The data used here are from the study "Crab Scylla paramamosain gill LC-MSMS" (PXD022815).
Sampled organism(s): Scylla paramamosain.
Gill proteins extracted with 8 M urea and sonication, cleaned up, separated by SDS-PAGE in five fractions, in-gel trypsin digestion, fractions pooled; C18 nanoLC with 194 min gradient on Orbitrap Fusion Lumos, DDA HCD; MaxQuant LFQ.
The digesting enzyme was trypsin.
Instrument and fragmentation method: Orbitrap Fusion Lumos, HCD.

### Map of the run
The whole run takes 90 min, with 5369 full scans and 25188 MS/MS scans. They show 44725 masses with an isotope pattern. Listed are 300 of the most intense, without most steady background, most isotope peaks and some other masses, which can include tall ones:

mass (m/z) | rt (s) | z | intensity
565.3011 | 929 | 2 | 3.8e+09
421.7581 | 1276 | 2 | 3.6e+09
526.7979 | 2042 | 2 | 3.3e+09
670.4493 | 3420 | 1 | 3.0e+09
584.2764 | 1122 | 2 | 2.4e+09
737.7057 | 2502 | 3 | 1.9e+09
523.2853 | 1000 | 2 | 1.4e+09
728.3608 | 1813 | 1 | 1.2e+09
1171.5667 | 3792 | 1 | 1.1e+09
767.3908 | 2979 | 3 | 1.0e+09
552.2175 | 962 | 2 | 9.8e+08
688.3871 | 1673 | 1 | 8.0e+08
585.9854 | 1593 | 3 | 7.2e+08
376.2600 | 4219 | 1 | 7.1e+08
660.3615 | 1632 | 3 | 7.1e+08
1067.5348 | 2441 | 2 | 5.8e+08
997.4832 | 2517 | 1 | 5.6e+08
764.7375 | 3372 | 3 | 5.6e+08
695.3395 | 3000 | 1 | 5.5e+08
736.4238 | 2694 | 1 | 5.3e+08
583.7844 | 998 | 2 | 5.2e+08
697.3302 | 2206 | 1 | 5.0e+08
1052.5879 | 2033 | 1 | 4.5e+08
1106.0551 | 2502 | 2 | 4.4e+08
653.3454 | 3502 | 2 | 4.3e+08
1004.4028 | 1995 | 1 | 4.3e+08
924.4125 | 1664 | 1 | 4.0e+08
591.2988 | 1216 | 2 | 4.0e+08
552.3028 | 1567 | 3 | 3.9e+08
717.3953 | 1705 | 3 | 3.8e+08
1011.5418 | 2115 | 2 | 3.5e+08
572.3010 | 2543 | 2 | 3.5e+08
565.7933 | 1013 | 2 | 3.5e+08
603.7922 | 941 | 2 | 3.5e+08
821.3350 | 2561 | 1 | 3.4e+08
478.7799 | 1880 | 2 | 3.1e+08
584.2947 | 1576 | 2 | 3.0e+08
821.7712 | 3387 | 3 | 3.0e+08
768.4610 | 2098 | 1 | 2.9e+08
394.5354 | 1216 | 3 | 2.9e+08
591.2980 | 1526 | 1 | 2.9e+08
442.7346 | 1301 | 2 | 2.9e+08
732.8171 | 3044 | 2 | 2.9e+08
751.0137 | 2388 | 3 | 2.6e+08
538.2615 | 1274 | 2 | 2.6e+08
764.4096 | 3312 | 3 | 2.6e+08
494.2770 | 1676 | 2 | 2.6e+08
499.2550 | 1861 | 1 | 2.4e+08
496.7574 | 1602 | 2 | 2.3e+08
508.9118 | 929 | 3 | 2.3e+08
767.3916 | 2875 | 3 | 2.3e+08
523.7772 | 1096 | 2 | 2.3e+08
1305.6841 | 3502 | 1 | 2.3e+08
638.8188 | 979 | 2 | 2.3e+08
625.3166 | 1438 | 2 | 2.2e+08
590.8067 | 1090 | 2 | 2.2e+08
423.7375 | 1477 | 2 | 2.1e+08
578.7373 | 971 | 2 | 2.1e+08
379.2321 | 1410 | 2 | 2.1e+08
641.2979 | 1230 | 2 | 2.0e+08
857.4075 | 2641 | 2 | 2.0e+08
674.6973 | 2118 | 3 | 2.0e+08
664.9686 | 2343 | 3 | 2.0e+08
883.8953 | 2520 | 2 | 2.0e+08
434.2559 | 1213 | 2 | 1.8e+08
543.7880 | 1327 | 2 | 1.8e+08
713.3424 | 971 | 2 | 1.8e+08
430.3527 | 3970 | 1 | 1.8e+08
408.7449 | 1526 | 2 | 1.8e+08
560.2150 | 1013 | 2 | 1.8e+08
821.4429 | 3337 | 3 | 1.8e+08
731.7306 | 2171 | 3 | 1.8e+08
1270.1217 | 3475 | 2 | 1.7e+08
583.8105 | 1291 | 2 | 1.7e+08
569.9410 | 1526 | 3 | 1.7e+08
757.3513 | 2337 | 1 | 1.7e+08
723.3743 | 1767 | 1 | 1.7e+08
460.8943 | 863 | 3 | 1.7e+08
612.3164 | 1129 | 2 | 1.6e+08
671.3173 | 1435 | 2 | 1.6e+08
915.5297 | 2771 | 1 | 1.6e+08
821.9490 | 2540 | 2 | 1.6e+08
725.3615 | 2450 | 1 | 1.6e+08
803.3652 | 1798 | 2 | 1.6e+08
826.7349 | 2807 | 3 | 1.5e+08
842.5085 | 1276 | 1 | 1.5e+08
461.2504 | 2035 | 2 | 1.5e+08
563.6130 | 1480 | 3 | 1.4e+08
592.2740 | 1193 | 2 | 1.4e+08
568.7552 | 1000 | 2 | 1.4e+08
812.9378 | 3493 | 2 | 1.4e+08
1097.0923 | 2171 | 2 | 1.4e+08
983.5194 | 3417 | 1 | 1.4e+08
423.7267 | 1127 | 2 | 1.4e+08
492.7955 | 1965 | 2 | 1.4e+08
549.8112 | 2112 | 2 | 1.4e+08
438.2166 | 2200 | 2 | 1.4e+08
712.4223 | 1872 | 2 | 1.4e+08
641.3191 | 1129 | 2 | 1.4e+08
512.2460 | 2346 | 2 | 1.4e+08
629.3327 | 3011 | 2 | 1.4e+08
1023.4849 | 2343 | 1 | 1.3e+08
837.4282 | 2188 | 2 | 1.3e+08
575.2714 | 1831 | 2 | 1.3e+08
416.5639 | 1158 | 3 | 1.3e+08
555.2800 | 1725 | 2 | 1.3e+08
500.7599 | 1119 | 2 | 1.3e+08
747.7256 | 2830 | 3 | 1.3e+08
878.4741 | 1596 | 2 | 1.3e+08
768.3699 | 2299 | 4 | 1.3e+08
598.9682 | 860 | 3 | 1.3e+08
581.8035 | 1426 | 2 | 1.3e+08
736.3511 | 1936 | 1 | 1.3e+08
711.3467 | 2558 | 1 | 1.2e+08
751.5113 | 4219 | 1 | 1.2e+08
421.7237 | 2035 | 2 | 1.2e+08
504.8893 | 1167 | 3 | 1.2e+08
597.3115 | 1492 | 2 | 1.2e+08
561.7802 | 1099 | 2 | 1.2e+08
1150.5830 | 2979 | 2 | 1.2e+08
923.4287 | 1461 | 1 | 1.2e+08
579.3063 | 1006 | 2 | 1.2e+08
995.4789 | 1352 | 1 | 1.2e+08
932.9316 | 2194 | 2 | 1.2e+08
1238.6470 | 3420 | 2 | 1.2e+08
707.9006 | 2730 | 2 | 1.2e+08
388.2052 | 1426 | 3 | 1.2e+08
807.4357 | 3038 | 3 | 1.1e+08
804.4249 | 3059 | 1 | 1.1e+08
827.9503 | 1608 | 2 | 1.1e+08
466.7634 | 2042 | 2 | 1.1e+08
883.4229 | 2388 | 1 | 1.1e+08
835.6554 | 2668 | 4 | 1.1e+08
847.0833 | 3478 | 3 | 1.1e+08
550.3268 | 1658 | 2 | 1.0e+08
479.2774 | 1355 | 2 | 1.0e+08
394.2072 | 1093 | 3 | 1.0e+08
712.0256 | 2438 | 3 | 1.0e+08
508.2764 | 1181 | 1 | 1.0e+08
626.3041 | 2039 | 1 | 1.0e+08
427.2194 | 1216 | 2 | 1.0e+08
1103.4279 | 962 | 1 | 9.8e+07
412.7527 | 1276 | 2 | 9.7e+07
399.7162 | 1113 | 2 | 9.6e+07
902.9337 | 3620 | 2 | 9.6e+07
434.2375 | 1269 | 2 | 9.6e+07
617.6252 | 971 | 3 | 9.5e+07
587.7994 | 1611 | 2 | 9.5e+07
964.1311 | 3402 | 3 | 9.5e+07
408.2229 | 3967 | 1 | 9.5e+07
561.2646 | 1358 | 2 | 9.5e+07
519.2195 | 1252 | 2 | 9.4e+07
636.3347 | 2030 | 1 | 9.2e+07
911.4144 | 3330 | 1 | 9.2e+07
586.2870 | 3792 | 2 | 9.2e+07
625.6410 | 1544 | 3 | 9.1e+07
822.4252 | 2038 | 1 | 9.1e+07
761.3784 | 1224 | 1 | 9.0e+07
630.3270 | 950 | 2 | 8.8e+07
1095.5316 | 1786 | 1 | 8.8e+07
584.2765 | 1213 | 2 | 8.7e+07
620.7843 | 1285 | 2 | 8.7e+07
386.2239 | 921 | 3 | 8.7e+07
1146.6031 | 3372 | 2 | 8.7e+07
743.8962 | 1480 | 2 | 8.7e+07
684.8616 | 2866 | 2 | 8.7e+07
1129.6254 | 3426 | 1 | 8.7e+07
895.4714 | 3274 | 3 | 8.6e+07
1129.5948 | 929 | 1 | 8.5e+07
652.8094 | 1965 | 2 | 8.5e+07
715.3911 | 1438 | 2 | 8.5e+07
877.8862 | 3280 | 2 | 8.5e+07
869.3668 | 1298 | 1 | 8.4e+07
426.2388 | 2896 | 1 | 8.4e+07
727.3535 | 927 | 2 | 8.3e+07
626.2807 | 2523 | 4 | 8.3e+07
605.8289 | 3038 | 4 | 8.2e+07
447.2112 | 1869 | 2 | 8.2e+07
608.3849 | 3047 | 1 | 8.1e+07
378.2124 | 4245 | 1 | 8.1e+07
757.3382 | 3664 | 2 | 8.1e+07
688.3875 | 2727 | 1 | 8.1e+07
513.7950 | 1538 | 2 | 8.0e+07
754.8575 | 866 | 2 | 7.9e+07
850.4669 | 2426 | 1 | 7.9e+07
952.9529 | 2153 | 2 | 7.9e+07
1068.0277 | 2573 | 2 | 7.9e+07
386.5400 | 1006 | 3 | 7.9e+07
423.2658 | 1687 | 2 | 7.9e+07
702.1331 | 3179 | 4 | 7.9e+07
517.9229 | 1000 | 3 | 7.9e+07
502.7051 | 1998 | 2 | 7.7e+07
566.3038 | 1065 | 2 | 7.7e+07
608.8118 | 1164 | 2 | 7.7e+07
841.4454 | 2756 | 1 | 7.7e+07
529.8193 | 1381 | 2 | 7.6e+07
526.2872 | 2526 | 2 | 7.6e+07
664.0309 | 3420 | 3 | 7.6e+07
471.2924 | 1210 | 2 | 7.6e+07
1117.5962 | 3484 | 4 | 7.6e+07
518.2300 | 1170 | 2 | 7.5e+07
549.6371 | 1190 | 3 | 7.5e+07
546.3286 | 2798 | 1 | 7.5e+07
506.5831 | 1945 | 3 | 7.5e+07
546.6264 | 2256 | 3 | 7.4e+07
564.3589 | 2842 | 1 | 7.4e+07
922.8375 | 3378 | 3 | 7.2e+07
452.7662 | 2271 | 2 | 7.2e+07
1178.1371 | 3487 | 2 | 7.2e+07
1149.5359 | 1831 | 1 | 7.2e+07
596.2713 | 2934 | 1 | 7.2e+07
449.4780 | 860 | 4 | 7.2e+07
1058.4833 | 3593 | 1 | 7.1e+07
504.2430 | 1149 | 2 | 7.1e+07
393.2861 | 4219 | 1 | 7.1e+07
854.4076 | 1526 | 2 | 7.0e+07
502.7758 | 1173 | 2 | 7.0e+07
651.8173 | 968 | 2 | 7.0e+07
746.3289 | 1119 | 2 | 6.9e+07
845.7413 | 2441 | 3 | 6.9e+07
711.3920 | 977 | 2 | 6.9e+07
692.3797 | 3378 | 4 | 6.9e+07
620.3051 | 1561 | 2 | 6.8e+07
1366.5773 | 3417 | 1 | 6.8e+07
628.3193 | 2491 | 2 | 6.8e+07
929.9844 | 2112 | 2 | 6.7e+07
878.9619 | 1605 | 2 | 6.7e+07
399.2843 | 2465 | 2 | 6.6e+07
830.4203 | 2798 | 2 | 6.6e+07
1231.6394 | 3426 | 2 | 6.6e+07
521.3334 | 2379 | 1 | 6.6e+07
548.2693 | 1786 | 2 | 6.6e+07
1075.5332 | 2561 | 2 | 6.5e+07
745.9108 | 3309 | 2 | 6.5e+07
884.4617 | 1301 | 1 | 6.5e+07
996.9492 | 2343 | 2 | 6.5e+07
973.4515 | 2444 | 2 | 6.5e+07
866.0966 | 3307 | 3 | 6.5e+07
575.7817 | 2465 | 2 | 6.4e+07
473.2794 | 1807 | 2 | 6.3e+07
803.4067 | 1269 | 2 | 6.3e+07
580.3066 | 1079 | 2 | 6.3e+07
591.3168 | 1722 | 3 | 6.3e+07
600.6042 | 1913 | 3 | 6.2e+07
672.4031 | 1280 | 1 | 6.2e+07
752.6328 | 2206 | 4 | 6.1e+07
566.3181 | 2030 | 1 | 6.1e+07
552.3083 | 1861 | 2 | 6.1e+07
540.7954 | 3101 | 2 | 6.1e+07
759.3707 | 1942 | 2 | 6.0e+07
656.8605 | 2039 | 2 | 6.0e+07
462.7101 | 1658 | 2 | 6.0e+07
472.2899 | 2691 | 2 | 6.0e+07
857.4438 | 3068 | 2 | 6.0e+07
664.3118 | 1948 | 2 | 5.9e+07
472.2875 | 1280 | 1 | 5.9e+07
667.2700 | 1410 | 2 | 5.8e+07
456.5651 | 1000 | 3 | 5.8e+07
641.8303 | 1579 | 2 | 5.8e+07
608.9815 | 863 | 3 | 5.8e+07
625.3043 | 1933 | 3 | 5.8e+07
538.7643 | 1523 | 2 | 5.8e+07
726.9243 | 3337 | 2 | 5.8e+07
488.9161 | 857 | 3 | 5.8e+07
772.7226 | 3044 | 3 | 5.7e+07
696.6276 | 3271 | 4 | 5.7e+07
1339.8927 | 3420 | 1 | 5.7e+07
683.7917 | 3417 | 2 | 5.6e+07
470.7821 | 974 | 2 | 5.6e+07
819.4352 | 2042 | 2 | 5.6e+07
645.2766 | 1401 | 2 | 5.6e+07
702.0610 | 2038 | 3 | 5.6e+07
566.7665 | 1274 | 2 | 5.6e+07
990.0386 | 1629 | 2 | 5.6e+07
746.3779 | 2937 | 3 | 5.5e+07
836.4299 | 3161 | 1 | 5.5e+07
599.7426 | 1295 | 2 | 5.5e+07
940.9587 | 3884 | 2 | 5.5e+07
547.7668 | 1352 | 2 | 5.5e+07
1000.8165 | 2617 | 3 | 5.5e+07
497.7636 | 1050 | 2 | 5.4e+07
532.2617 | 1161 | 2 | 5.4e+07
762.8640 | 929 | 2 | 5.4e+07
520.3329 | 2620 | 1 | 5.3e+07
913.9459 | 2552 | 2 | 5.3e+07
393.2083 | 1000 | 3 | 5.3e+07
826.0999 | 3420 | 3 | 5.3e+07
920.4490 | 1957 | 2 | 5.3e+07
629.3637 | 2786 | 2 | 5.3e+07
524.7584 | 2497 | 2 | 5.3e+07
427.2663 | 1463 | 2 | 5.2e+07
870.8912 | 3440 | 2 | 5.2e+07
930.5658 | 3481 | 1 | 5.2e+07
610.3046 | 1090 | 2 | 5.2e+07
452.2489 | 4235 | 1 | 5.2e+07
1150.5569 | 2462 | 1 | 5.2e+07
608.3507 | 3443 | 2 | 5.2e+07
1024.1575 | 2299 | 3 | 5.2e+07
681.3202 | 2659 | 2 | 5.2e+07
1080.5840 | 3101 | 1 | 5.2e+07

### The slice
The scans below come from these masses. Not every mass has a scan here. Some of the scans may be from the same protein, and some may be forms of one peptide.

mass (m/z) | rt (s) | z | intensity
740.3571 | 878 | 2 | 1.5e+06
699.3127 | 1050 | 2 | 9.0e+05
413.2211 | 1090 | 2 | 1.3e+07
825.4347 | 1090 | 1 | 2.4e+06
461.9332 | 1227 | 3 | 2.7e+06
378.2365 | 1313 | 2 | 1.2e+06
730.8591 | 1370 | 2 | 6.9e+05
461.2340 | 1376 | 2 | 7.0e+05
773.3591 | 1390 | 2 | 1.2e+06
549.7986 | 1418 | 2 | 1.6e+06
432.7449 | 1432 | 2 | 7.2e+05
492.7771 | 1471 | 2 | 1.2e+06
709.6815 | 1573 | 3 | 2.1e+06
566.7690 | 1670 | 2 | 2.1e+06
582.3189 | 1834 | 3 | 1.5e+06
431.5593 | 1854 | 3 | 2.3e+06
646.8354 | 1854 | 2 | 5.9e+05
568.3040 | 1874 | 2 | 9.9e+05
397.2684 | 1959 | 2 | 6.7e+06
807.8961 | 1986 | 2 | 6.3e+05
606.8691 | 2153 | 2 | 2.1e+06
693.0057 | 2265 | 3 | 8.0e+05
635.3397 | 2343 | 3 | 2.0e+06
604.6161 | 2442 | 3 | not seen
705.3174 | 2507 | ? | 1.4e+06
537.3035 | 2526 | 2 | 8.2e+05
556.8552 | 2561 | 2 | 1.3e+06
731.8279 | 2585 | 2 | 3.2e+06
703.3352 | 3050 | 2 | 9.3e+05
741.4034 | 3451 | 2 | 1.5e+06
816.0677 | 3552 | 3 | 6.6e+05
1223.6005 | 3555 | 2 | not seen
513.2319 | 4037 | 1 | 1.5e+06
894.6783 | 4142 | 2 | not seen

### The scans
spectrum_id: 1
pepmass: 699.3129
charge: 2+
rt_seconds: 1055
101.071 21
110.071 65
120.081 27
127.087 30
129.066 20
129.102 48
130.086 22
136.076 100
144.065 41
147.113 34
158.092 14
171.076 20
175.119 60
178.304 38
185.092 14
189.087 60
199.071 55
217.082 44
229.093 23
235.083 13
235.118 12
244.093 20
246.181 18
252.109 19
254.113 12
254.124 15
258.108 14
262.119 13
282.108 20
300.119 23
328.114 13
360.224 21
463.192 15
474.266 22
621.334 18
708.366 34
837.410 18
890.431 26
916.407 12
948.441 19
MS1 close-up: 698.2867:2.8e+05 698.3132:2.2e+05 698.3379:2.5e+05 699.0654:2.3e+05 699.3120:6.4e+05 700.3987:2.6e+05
Proposed sequence: DTTDQESFNNVK [0.99]
Peak annotations: {"immonium Q": 101.071, "immonium F": 120.081, "y1-H2O": 129.102, "y1-NH3": 130.086, "y1": 147.113, "a2": 189.087, "b2-H2O": 199.071, "b2": 217.082, "y2": 246.181, "b3-H2O": 300.119, "y3": 360.224, "internal SFNN": 463.192, "y4": 474.266, "y5": 621.334, "y6": 708.366, "y7": 837.410, "y8-NH3": 948.441}

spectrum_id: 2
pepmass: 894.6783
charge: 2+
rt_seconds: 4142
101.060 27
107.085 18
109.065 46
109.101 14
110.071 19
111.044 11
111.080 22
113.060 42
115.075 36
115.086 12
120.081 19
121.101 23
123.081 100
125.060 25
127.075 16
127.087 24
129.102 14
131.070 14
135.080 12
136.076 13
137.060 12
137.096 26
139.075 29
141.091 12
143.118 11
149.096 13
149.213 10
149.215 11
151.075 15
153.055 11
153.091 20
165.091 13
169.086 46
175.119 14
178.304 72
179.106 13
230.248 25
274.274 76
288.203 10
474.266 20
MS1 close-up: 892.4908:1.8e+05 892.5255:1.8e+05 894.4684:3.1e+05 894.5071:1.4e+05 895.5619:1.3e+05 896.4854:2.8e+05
Proposed sequence: no confident match

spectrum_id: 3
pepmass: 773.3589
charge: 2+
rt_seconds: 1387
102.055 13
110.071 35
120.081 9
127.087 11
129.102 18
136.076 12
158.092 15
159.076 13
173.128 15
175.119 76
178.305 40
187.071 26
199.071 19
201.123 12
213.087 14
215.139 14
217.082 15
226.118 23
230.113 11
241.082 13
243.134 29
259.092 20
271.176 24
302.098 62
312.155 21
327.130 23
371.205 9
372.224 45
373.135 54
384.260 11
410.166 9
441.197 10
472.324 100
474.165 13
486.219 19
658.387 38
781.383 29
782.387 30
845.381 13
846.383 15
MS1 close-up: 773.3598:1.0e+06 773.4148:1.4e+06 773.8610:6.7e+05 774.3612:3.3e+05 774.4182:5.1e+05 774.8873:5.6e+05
Proposed sequence: ESLEELPDNM(+15.99)PQK [0.70]
Peak annotations: {"a1": 102.055, "y1-H2O": 129.102, "b2-H2O": 199.071, "b2": 217.082, "b3-H2O": 312.155, "y3": 372.224, "b4-H2O": 441.197, "y7-CH4SO": 781.383, "y7": 845.381}

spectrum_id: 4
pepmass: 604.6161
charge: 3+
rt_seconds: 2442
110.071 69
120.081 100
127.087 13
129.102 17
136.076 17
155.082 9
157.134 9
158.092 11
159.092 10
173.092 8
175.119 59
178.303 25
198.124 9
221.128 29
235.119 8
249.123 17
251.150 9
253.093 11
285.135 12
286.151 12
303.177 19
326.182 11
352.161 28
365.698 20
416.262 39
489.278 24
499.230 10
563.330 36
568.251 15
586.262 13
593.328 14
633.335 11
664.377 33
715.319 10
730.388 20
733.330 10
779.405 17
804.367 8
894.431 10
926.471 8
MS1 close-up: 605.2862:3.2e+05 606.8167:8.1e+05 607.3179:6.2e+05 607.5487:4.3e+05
Proposed sequence: VDHFSFANDDTFLQR [0.99]
Peak annotations: {"immonium H": 110.071, "immonium F": 120.081, "y1-NH3": 158.092, "y1": 175.119, "internal TF-CO": 221.128, "internal TF": 249.123, "internal DH": 253.093, "internal HF": 285.135, "y2-NH3": 286.151, "y2": 303.177, "b3": 352.161, "y3": 416.262, "b4": 499.230, "y4": 563.330, "b5-H2O": 568.251, "b5": 586.262, "y5": 664.377, "b6-H2O": 715.319, "b6": 733.330, "y6": 779.405, "b7": 804.367, "y7": 894.431}

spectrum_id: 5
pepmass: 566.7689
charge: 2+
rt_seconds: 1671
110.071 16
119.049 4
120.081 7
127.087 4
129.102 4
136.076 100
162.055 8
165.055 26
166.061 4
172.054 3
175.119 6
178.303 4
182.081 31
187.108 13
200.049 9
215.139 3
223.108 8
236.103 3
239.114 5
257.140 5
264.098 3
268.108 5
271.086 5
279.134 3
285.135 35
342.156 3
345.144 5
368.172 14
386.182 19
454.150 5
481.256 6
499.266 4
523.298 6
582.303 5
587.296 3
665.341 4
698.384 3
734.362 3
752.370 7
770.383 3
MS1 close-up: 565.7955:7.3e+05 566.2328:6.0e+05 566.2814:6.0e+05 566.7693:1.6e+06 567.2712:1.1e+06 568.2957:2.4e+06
Proposed sequence: FHTITTSYY [0.99]
Peak annotations: {"immonium H": 110.071, "immonium F": 120.081, "immonium Y": 136.076, "y1": 182.081, "internal TI": 215.139, "internal HT": 239.114, "a2": 257.140, "b2": 285.135, "y2": 345.144, "b3-H2O": 368.172, "b3": 386.182, "b4-H2O": 481.256, "b4": 499.266, "b5-H2O": 582.303, "b7-H2O": 770.383}

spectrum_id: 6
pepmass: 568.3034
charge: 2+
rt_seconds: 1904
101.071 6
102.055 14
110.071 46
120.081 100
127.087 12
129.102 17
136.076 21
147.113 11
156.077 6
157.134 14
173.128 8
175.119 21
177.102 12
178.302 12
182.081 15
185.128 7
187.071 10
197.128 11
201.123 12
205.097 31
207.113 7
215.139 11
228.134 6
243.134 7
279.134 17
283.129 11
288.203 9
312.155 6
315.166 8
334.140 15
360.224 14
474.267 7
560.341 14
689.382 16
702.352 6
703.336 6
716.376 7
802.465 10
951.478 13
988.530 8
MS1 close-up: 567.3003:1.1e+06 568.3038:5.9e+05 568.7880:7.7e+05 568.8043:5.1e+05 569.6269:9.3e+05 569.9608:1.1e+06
Proposed sequence: FGEIESINVK [0.99]
Peak annotations: {"immonium E": 102.055, "immonium F": 120.081, "y1-H2O": 129.102, "y1": 147.113, "a2": 177.102, "b2": 205.097, "internal SIN": 315.166, "b3": 334.140, "y3": 360.224, "y5": 560.341, "y6": 689.382, "y7": 802.465, "y9": 988.530}

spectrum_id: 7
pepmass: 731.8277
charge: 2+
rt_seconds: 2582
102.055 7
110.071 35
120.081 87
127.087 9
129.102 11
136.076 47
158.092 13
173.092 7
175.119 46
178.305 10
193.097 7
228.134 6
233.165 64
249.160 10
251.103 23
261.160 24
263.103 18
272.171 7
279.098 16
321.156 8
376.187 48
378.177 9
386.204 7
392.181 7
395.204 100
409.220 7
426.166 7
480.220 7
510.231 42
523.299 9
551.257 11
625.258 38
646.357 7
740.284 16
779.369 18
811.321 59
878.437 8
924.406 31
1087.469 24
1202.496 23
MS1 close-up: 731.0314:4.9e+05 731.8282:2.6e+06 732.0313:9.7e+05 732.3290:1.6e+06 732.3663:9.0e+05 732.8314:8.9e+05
Proposed sequence: LFDYIADDDGYR [0.99]
Peak annotations: {"immonium F": 120.081, "immonium Y": 136.076, "y1-NH3": 158.092, "y1": 175.119, "a2": 233.165, "internal DY-CO": 251.103, "b2": 261.160, "internal FD": 263.103, "internal DY": 279.098, "y2-NH3": 321.156, "b3": 376.187, "y3-NH3": 378.177, "internal DYI": 392.181, "y3": 395.204, "internal FDY": 426.166, "y4": 510.231, "y5": 625.258, "y6": 740.284, "y7": 811.321, "y8": 924.406, "y9": 1087.469, "y10": 1202.496}

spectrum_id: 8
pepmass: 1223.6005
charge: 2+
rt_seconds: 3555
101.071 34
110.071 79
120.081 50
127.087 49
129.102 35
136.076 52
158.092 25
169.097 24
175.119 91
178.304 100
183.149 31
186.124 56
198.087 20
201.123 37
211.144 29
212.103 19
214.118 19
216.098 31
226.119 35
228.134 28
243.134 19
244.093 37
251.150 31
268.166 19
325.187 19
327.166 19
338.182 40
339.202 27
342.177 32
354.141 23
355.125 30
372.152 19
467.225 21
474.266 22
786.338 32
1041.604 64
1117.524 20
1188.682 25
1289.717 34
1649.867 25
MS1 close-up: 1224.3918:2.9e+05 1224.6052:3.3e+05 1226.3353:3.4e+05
Proposed sequence: GDQDRVDLAFVSTVAYLEEYR [0.90]
Peak annotations: {"immonium Q": 101.071, "immonium F": 120.081, "immonium Y": 136.076, "y1-NH3": 158.092, "y1": 175.119, "y2": 338.182, "y3": 467.225, "b7": 786.338, "b10": 1117.524}

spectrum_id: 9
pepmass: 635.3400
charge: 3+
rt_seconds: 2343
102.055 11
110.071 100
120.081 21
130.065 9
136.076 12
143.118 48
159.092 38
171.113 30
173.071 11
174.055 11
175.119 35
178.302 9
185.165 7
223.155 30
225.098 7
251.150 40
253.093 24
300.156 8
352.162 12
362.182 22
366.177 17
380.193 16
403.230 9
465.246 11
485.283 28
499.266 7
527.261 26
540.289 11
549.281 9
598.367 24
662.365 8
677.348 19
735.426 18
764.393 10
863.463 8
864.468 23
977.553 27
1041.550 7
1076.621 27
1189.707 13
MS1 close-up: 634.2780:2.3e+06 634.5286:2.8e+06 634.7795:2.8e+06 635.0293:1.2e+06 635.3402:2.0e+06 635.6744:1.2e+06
Proposed sequence: GLEVDHLVIEHIM(+15.99)VQR [0.90]
Peak annotations: {"immonium E": 102.055, "immonium H": 110.071, "a2": 143.118, "b2": 171.113, "y1": 175.119, "b3": 300.156, "internal VDH": 352.162, "internal IEH-H2O": 362.182, "internal DHL": 366.177, "internal IEH": 380.193, "internal VDHL": 465.246, "y4-CH4SO": 485.283, "y4": 549.281, "y5-CH4SO": 598.367, "y5": 662.365, "y6-CH4SO": 735.426, "b7": 764.393, "b8": 863.463, "y7-CH4SO": 864.468, "y8-CH4SO": 977.553, "y8": 1041.550, "y9-CH4SO": 1076.621, "y10-CH4SO": 1189.707}

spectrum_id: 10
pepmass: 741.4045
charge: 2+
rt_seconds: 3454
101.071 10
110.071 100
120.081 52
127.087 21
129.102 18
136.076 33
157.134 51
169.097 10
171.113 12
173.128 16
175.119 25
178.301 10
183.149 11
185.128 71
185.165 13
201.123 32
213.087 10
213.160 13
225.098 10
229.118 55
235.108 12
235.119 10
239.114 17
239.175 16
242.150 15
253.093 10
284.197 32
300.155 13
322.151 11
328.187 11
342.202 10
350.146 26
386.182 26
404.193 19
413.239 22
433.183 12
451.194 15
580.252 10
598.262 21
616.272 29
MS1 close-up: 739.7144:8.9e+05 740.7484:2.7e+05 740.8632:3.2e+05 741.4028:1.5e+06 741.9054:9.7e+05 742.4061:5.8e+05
Proposed sequence: ALVEVLGALPDHTF [0.60]
Peak annotations: {"immonium H": 110.071, "immonium F": 120.081, "a2": 157.134, "internal LG": 171.113, "b2": 185.128, "internal LV-CO": 185.165, "internal VE-CO": 201.123, "internal PD": 213.087, "internal LV": 213.160, "internal DH-CO": 225.098, "internal VE": 229.118, "internal HT": 239.114, "internal LGA": 242.150, "internal DH": 253.093, "b3": 284.197, "internal VEV": 328.187, "internal LVE": 342.202, "internal PDH": 350.146, "y3-H2O": 386.182, "y3": 404.193, "b4": 413.239, "internal PDHT": 451.194, "y5-H2O": 598.262, "y5": 616.272}

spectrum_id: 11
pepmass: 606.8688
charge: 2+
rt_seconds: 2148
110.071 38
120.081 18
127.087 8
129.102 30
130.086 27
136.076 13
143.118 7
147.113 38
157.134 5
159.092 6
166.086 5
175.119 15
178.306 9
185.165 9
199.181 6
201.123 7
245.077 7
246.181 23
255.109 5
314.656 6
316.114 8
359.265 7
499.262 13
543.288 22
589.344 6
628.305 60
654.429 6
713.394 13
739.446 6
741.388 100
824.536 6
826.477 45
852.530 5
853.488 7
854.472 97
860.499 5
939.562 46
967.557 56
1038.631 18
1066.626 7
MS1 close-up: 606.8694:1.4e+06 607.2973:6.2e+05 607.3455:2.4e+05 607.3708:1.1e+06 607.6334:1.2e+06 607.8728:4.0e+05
Proposed sequence: DRNIELILVK [0.99]
Peak annotations: {"y1-H2O": 129.102, "y1-NH3": 130.086, "y1": 147.113, "y2": 246.181, "b2-NH3": 255.109, "b5++": 314.656, "y3": 359.265, "b4": 499.262, "b5": 628.305, "a6": 713.394, "b6": 741.388, "a7": 826.477, "b7": 854.472, "a8": 939.562, "b8": 967.557, "a9": 1038.631, "b9": 1066.626}

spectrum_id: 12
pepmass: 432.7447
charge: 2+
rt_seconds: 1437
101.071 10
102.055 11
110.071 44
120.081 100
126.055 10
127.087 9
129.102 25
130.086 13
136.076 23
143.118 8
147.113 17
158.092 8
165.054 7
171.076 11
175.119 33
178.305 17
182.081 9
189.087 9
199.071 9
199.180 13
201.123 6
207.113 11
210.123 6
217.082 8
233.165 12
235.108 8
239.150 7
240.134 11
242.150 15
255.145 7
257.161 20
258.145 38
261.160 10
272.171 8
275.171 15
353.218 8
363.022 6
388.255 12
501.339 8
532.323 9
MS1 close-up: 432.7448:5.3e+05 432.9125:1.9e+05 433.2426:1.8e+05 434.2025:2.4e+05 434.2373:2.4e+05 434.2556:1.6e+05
Proposed sequence: ESFLIQK [0.85]
Peak annotations: {"immonium Q": 101.071, "a1": 102.055, "immonium F": 120.081, "y1-H2O": 129.102, "y1-NH3": 130.086, "y1": 147.113, "a2": 189.087, "b2-H2O": 199.071, "b2": 217.082, "y2-H2O": 257.161, "y2-NH3": 258.145, "y2": 275.171, "y3": 388.255, "y4": 501.339}

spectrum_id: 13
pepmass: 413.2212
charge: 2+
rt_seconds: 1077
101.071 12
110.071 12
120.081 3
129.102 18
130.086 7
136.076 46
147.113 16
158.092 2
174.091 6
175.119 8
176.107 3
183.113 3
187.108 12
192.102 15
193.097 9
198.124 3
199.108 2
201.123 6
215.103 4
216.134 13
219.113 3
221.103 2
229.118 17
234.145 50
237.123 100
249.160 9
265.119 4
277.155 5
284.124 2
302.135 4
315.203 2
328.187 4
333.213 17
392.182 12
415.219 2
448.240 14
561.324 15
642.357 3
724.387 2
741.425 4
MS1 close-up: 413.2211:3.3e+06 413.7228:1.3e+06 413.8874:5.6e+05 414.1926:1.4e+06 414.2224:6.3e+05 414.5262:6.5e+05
Proposed sequence: TYLDVSK [0.99]
Peak annotations: {"y1-H2O": 129.102, "y1-NH3": 130.086, "immonium Y": 136.076, "y1": 147.113, "internal VS": 187.108, "internal LD-CO": 201.123, "internal DV": 215.103, "y2-H2O": 216.134, "internal LD": 229.118, "y2": 234.145, "a2": 237.123, "internal YL-CO": 249.160, "b2": 265.119, "internal YL": 277.155, "internal DVS-H2O": 284.124, "internal DVS": 302.135, "y3-H2O": 315.203, "internal LDV": 328.187, "y3": 333.213, "internal YLD": 392.182, "internal LDVS": 415.219, "y4": 448.240, "y5": 561.324, "y6": 724.387}

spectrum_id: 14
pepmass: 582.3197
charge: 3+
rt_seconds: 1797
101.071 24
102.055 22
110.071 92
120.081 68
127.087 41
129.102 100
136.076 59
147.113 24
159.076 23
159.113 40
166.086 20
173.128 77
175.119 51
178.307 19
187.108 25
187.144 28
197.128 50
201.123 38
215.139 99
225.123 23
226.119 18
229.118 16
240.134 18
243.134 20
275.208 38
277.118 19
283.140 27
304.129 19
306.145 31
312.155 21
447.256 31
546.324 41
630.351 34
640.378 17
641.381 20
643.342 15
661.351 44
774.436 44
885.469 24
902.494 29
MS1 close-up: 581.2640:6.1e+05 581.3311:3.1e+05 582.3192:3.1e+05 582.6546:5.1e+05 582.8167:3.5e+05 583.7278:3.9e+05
Proposed sequence: ELSITGAK(+43.01)QIDVGDKK [0.75]
Peak annotations: {"immonium Q": 101.071, "a1": 102.055, "y1-H2O": 129.102, "y1": 147.113, "y3-NH3++": 187.108, "a2": 215.139, "b2-H2O": 225.123, "b2": 243.134, "y2": 275.208, "b3-H2O": 312.155, "y4": 447.256, "y5": 546.324, "y6-H2O": 643.342, "y6": 661.351, "y7": 774.436, "y8-NH3": 885.469, "y8": 902.494}

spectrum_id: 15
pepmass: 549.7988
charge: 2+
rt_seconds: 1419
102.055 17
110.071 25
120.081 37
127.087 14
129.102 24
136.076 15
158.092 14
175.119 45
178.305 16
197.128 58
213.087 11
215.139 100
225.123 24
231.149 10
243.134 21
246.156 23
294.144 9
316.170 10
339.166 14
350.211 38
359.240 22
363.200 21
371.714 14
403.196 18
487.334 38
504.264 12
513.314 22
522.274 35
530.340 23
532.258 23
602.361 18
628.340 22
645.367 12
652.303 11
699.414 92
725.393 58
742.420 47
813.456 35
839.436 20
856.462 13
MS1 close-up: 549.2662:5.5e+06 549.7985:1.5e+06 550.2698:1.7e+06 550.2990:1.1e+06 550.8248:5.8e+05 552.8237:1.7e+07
Proposed sequence: ELNPDK(+43.01)LAR [0.90]
Peak annotations: {"a1": 102.055, "y1-NH3": 158.092, "y1": 175.119, "internal PD": 213.087, "a2": 215.139, "b2-H2O": 225.123, "b2": 243.134, "y2": 246.156, "b3-H2O": 339.166, "y3": 359.240, "y6-NH3++": 363.200, "y6++": 371.714, "y4-NH3": 513.314, "y4": 530.340, "y5-NH3": 628.340, "y5": 645.367, "y6-NH3": 725.393, "y6": 742.420, "y7-NH3": 839.436, "y7": 856.462}

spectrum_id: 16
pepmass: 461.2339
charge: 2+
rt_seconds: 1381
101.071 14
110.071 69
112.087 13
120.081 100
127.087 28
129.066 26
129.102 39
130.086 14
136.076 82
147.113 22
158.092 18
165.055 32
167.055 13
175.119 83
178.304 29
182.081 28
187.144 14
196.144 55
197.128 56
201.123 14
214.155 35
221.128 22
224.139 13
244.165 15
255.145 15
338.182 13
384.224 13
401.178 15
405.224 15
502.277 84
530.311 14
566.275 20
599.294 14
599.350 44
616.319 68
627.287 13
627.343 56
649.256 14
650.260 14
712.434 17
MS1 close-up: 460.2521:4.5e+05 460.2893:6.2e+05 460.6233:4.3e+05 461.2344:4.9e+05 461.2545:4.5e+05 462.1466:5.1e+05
Proposed sequence: QINPFM(+15.99)R [0.50]
Peak annotations: {"a1": 101.071, "immonium R-NH3": 112.087, "immonium F": 120.081, "y1-NH3": 158.092, "y1": 175.119, "a2": 214.155, "b2-H2O": 224.139, "b3-H2O": 338.182, "y3-CH4SO": 405.224, "y4-CH4SO": 502.277, "y4": 566.275, "y5-CH4SO": 616.319}

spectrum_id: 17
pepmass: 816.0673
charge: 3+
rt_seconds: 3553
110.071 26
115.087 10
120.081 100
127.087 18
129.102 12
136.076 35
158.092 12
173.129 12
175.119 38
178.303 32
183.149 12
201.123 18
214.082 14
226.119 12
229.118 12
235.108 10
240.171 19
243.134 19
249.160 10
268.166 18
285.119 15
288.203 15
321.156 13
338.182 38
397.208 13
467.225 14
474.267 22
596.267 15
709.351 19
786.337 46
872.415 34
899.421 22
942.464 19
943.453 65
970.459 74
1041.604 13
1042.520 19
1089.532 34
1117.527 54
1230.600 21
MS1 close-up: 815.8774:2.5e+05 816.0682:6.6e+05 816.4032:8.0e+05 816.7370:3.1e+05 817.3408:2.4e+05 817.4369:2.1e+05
Same neutral mass as scan 8, at another charge and at about the same time. Recurring here: that scan's b7, b10, y1, y2 and y3.
Proposed sequence: GDQDRVDLAFVSTVAYLEEYR [0.99]
Peak annotations: {"immonium F": 120.081, "immonium Y": 136.076, "y1-NH3": 158.092, "internal TV-CO": 173.129, "y1": 175.119, "internal TV": 201.123, "internal DL": 229.118, "internal AY": 235.108, "internal LE": 243.134, "y2-NH3": 321.156, "y2": 338.182, "y3": 467.225, "y4": 596.267, "y5": 709.351, "b7": 786.337, "y6": 872.415, "b8": 899.421, "a9": 942.464, "y7": 943.453, "b9": 970.459, "y8": 1042.520, "a10": 1089.532, "b10": 1117.527, "y10": 1230.600}

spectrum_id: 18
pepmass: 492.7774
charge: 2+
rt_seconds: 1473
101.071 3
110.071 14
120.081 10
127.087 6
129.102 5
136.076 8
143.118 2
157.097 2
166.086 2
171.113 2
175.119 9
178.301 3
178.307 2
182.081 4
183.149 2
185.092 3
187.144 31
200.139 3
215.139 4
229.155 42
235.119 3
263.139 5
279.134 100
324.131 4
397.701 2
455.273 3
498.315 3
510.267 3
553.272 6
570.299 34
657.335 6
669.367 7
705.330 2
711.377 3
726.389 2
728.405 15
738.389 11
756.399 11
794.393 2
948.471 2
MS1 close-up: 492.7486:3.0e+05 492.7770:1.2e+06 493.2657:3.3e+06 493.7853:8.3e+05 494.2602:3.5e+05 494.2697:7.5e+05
Proposed sequence: RQAVDVSPL [0.98]
Peak annotations: {"immonium Q": 101.071, "y2": 229.155, "b4": 455.273, "b5-NH3": 553.272, "b5": 570.299, "b6": 669.367, "a7": 728.405, "b7-H2O": 738.389, "b7": 756.399}

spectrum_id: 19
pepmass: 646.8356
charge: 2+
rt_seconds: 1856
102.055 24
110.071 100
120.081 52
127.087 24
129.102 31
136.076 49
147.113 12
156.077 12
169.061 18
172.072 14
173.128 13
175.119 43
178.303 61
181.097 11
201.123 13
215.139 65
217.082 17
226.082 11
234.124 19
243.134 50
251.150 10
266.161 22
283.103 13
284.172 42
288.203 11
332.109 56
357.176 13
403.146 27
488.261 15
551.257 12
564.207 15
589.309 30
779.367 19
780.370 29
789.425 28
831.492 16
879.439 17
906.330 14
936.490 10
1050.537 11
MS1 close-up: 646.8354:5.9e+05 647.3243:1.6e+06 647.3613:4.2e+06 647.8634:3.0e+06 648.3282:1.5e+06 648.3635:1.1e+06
Proposed sequence: LENFSITGFHK [0.99]
Peak annotations: {"immonium E": 102.055, "immonium H": 110.071, "immonium F": 120.081, "y1-H2O": 129.102, "y1": 147.113, "internal SI-CO": 173.128, "internal SI": 201.123, "a2": 215.139, "b2": 243.134, "y2-H2O": 266.161, "y2": 284.172, "b3": 357.176, "y4": 488.261, "y5": 589.309, "y7": 789.425, "y8": 936.490, "y9": 1050.537}

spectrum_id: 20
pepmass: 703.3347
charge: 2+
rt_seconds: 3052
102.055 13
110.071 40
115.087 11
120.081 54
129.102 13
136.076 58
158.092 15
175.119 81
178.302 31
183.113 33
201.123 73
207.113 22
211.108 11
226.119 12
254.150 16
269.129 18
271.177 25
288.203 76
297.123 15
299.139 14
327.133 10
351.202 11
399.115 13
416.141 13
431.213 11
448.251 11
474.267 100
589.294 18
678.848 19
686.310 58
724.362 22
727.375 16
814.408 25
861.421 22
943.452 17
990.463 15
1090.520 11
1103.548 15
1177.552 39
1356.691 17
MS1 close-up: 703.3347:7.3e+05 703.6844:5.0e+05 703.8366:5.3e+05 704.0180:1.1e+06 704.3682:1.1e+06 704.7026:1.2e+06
Proposed sequence: EVSFEFRDTYL [0.85]
Peak annotations: {"a1": 102.055, "immonium F": 120.081, "immonium Y": 136.076, "a2": 201.123, "b2-H2O": 211.108, "y6": 814.408, "y7": 943.452, "y8": 1090.520, "y9": 1177.552}

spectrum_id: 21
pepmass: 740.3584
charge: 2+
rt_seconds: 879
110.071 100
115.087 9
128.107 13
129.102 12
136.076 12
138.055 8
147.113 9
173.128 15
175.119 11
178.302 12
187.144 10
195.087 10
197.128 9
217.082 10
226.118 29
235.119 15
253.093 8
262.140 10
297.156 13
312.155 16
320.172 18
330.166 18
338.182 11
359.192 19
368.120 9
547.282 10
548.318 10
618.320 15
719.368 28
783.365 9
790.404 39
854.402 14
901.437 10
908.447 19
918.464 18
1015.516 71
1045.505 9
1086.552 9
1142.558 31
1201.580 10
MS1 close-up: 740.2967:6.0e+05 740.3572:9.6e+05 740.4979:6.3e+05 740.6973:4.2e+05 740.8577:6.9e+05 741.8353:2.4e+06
Proposed sequence: ITDAPQATASTTM(+15.99)R [0.90]
Peak annotations: {"y1": 175.119, "a2": 187.144, "b2-H2O": 197.128, "b3-H2O": 312.155, "b3": 330.166, "y5-CH4SO": 547.282, "y6-CH4SO": 618.320, "y7-CH4SO": 719.368, "y7": 783.365, "y8-CH4SO": 790.404, "y8": 854.402, "y9-CH4SO": 918.464, "y10-CH4SO": 1015.516, "y11-CH4SO": 1086.552, "y12-CH4SO": 1201.580}

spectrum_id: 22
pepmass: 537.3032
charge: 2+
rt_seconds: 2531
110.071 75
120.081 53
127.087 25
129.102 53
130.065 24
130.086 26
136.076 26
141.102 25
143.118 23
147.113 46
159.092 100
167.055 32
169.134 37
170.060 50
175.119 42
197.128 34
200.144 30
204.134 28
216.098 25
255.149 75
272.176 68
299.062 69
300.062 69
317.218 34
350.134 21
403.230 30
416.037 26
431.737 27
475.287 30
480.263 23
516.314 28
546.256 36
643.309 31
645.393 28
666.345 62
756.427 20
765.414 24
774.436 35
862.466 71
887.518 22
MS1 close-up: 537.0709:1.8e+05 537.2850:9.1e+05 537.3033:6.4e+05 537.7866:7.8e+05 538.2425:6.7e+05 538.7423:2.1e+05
Proposed sequence: WLEGLSQLK [0.99]
Peak annotations: {"y1-H2O": 129.102, "y1-NH3": 130.086, "y1": 147.113, "immonium W": 159.092, "a2": 272.176, "y4": 475.287, "y6": 645.393, "y7-H2O": 756.427, "y7": 774.436, "y8": 887.518}

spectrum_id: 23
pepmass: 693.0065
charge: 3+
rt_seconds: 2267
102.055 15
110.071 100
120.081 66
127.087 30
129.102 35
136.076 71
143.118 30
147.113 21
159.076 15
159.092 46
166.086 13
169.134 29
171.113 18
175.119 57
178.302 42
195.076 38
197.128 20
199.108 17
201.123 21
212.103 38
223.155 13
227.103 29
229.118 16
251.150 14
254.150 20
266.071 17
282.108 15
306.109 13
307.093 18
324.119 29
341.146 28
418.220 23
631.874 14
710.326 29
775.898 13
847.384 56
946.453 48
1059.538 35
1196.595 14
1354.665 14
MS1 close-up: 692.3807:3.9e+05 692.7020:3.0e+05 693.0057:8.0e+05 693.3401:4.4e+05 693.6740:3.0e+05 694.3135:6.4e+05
Proposed sequence: NPEWPVGTHLVHYEGWR [0.99]
Peak annotations: {"immonium E": 102.055, "immonium H": 110.071, "immonium Y": 136.076, "internal GT": 159.076, "immonium W": 159.092, "internal PV-CO": 169.134, "y1": 175.119, "b2-NH3": 195.076, "internal PV": 197.128, "internal PE-CO": 199.108, "b2": 212.103, "internal HL-CO": 223.155, "internal PE": 227.103, "internal HL": 251.150, "internal PVG": 254.150, "b3-NH3": 324.119, "b3": 341.146, "y3": 418.220, "y5": 710.326, "y13++": 775.898, "y6": 847.384, "y7": 946.453, "y8": 1059.538, "y9": 1196.595, "y11": 1354.665}

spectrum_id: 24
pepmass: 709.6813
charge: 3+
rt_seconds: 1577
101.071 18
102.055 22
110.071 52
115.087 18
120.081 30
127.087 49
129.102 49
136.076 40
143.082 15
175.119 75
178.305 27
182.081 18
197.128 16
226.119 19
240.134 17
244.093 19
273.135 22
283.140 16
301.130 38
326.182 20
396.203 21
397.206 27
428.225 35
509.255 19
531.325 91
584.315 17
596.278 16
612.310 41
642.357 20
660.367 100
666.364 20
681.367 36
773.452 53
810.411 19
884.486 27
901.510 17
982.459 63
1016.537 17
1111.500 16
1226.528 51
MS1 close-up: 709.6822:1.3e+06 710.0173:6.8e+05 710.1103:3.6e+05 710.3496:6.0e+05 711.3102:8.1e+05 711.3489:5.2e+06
Proposed sequence: AAERPSPTGDEDQLEGSLVR [0.99]
Peak annotations: {"immonium Q": 101.071, "immonium E": 102.055, "a2": 115.087, "b2": 143.082, "y1": 175.119, "internal DQ": 244.093, "b4": 428.225, "y5": 531.325, "a6": 584.315, "b6": 612.310, "y6-H2O": 642.357, "y6": 660.367, "y7": 773.452, "b8": 810.411, "y8-NH3": 884.486, "y8": 901.510, "b10": 982.459, "y9": 1016.537, "b11": 1111.500, "b12": 1226.528}

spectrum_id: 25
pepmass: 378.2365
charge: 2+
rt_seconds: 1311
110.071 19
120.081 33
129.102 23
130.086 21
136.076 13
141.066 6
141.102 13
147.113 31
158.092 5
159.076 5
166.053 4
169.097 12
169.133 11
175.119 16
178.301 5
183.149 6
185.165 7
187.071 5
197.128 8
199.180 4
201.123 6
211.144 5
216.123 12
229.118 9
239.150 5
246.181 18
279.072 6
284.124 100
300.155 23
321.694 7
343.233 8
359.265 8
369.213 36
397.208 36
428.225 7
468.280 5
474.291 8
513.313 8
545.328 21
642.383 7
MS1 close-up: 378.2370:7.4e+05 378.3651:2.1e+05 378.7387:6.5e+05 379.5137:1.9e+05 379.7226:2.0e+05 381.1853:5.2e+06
Proposed sequence: LPADLVK [0.99]
Peak annotations: {"y1-H2O": 129.102, "y1-NH3": 130.086, "y1": 147.113, "a2": 183.149, "b2": 211.144, "y2": 246.181, "internal PAD": 284.124, "internal ADL": 300.155, "y6++": 321.694, "y3": 359.265, "a4": 369.213, "b4": 397.208, "y4": 474.291, "y5": 545.328, "y6": 642.383}

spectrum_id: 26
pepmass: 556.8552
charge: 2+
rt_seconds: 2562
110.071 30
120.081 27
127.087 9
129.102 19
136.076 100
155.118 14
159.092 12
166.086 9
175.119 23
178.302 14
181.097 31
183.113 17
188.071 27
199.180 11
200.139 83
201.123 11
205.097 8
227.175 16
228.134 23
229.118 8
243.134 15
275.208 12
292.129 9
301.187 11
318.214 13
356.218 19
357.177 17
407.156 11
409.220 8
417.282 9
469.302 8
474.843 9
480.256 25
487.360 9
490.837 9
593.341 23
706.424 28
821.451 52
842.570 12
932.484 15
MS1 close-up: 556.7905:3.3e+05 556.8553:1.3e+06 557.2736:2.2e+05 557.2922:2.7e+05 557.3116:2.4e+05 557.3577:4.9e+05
Proposed sequence: NIELILVK(+43.01)K [0.55]
Peak annotations: {"y1-H2O": 129.102, "a2": 200.139, "b2": 228.134, "y2-NH3": 301.187, "y2": 318.214, "internal IEL": 356.218, "b3": 357.177, "y3": 417.282, "internal IELI": 469.302, "y8-H2O++": 490.837}

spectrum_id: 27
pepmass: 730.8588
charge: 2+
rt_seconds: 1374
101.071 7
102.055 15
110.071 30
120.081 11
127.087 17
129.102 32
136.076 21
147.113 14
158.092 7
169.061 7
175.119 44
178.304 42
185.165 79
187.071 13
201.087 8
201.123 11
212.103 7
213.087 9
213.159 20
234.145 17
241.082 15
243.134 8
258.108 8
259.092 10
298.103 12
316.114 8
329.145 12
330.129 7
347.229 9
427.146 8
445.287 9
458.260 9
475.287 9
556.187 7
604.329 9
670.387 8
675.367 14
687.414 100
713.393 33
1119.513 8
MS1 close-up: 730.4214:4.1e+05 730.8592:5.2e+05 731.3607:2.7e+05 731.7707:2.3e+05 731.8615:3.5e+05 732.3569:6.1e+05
Proposed sequence: LVEGEEEAEQLSK [0.99]
Peak annotations: {"immonium Q": 101.071, "immonium E": 102.055, "y1-H2O": 129.102, "y1": 147.113, "a2": 185.165, "b2": 213.159, "y2": 234.145, "internal EGE-H2O": 298.103, "internal EGE": 316.114, "internal AEQ": 329.145, "internal EEA": 330.129, "y3": 347.229, "y4-NH3": 458.260, "y4": 475.287, "y5": 604.329, "y6": 675.367, "y10": 1119.513}

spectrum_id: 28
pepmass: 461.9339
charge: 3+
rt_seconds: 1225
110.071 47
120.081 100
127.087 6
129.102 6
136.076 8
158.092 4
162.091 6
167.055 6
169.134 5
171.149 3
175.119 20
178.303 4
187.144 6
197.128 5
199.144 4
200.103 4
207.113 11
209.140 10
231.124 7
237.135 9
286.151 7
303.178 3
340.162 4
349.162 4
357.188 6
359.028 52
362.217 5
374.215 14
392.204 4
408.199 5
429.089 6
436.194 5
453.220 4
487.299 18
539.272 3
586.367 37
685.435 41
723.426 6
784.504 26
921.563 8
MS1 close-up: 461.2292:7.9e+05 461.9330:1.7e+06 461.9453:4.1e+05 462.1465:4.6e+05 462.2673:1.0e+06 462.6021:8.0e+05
Proposed sequence: FSGK(+43.01)HVVVIAQR [0.85]; alternatively (+43.01)-FSGKHVVVIAQR [0.05]
Localization is not certain.
Peak annotations, assuming the first: {"immonium H": 110.071, "immonium F": 120.081, "y1-NH3": 158.092, "internal VV-CO": 171.149, "y1": 175.119, "internal VV": 199.144, "internal AQ": 200.103, "a2": 207.113, "internal HV-CO": 209.140, "internal HV": 237.135, "y2-NH3": 286.151, "y2": 303.178, "y3-NH3": 357.188, "y3": 374.215, "internal SGK(+43.01)H": 453.220, "y4": 487.299, "y5": 586.367, "y6": 685.435, "y7": 784.504, "y8": 921.563}

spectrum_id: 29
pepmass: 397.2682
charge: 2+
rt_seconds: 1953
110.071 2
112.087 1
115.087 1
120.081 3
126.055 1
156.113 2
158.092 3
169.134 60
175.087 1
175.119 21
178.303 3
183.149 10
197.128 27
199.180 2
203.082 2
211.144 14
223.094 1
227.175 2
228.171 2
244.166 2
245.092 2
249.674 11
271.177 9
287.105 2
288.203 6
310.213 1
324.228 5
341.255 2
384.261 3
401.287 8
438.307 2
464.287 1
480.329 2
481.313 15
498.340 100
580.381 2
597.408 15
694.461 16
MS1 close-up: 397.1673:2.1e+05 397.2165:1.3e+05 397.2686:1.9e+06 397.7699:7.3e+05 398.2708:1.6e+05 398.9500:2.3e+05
Proposed sequence: VPVPLLR [0.99]
Peak annotations: {"immonium R-NH3": 112.087, "y1-NH3": 158.092, "a2": 169.134, "y1": 175.119, "internal PL-CO": 183.149, "b2": 197.128, "internal LL-CO": 199.180, "internal PL": 211.144, "internal LL": 227.175, "y4++": 249.674, "y2-NH3": 271.177, "y2": 288.203, "internal VPL": 310.213, "internal PLL": 324.228, "y3-NH3": 384.261, "y3": 401.287, "y4-H2O": 480.329, "y4-NH3": 481.313, "y4": 498.340, "y5-NH3": 580.381, "y5": 597.408, "y6": 694.461}

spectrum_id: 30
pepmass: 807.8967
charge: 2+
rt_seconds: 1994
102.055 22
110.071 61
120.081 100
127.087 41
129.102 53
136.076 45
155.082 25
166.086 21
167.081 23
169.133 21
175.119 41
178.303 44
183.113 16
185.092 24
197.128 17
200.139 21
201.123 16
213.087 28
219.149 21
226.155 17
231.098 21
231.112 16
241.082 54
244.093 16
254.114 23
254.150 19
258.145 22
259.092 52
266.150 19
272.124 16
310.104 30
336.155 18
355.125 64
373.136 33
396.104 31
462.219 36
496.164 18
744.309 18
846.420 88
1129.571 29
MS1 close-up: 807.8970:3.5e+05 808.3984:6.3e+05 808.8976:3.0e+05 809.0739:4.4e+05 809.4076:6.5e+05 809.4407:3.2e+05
Proposed sequence: EENLPSVPSSIGEEK [0.90]
Peak annotations: {"a1": 102.055, "y1-H2O": 129.102, "a2": 231.098, "b2-H2O": 241.082, "internal PSS-H2O": 254.114, "y2-H2O": 258.145, "b2": 259.092, "internal PSS": 272.124, "b3-H2O": 355.125, "b3": 373.136, "y4": 462.219, "y8": 846.420, "y11": 1129.571}

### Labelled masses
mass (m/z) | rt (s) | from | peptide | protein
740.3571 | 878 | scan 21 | ITDAPQATASTTM(+15.99)R | EIF6
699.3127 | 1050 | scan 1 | DTTDQESFNNVK | Ras-related protein Rab-1A (A0AAW0TTV4)
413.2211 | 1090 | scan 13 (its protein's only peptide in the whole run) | TYLDVSK | BPL/LPL catalytic domain-containing protein (A0AAW0UPA0) (rests on one peptide)
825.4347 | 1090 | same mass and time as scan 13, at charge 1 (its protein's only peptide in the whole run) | TYLDVSK | BPL/LPL catalytic domain-containing protein (A0AAW0UPA0) (rests on one peptide)
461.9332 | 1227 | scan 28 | FSGK(+43.01)HVVVIAQR (site uncertain) | 40S ribosomal protein S7 (A0AAW0SW28)
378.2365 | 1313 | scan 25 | LPADLVK | Phosphate/phosphite/phosphonate ABC transporter substrate-binding protein (A0AAW0UVZ1)
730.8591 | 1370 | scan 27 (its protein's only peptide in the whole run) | LVEGEEEAEQLSK | Uncharacterized protein (A0AAW0UIM7) (rests on one peptide)
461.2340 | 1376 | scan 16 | QINPFM(+15.99)R (uncertain) | hydroxyacylglutathione hydrolase (A0AAW0UA64), if the peptide is right
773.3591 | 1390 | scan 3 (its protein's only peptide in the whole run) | ESLEELPDNM(+15.99)PQK (uncertain) | Uncharacterized protein (A0AAW0SSU9), if the peptide is right (rests on one peptide)
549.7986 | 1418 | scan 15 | ELNPDK(+43.01)LAR | Uncharacterized protein (A0AAW0T4L7)
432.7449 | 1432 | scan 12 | ESFLIQK | 15-oxoprostaglandin 13-reductase (D2DSH0)
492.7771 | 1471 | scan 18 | RQAVDVSPL | FERM C-terminal PH-like domain-containing protein (A0AAW0TNG3)
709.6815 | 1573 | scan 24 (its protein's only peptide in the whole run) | AAERPSPTGDEDQLEGSLVR | Spectrin beta chain (A0AAW0UD94) (rests on one peptide)
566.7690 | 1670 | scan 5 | FHTITTSYY | a variant or close relative of Ras-related protein Rab-1A (A0AAW0TTV4)
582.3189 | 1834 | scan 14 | ELSITGAK(+43.01)QIDVGDKK (uncertain) | 40S ribosomal protein S7 (A0AAW0SW28), if the peptide is right
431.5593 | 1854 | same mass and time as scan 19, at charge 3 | LENFSITGFHK | Phosphate/phosphite/phosphonate ABC transporter substrate-binding protein (A0AAW0UVZ1)
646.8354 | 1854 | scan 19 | LENFSITGFHK | Phosphate/phosphite/phosphonate ABC transporter substrate-binding protein (A0AAW0UVZ1)
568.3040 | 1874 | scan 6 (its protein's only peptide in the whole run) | FGEIESINVK | RRM domain-containing protein (A0AAW0SYT3) (rests on one peptide)
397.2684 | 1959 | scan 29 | VPVPLLR | 40S ribosomal protein S7 (A0AAW0SW28)
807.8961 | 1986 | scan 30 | EENLPSVPSSIGEEK | hydroxyacylglutathione hydrolase (A0AAW0UA64)
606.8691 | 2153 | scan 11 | DRNIELILVK | CS domain-containing protein (A0AAW0TTM1)
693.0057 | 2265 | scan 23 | NPEWPVGTHLVHYEGWR | 15-oxoprostaglandin 13-reductase (D2DSH0)
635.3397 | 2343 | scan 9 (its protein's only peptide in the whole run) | GLEVDHLVIEHIM(+15.99)VQR | Large ribosomal subunit protein uL22 (A0AAW0UDI0) (rests on one peptide)
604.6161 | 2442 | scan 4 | VDHFSFANDDTFLQR | Lysosomal Pro-X carboxypeptidase (A0AAW0SXZ5)
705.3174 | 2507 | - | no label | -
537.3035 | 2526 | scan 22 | WLEGLSQLK | 15-oxoprostaglandin 13-reductase (D2DSH0)
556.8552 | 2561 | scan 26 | NIELILVK(+43.01)K (uncertain) | CS domain-containing protein (A0AAW0TTM1), if the peptide is right
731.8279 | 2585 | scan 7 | LFDYIADDDGYR | Uncharacterized protein (A0AAW0U1Y2)
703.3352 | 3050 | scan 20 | EVSFEFRDTYL | 40S ribosomal protein S7 (A0AAW0SW28)
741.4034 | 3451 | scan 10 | ALVEVLGALPDHTF (uncertain) | hydroxyacylglutathione hydrolase (A0AAW0UA64), if the peptide is right
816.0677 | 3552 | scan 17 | GDQDRVDLAFVSTVAYLEEYR | Phosphate/phosphite/phosphonate ABC transporter substrate-binding protein (A0AAW0UVZ1)
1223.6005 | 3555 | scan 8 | GDQDRVDLAFVSTVAYLEEYR | Phosphate/phosphite/phosphonate ABC transporter substrate-binding protein (A0AAW0UVZ1)
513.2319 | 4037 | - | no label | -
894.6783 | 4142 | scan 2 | no label | -

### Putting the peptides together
- Scans 1 and 5: 2 peptides of Ras-related protein Rab-1A (O3P69_010286, A0AAW0TTV4) or of its close relatives.
- Scans 8, 17, 19 and 25: 3 peptides of Phosphate/phosphite/phosphonate ABC transporter substrate-binding protein (O3P69_000063, A0AAW0UVZ1). These scans cover residues 94-114, 258-264 and 283-293 of its 319 residues.
- Scans 12, 22 and 23: 3 peptides of 15-oxoprostaglandin 13-reductase (D2DSH0). These scans cover residues 25-41, 214-220 and 236-244 of its 254 residues.
- Scans 20, 28 and 29: 3 peptides of 40S ribosomal protein S7 (O3P69_019265, A0AAW0SW28). These scans cover residues 62-68, 85-96 and 182-192 of its 192 residues. Scan 14 may belong here too.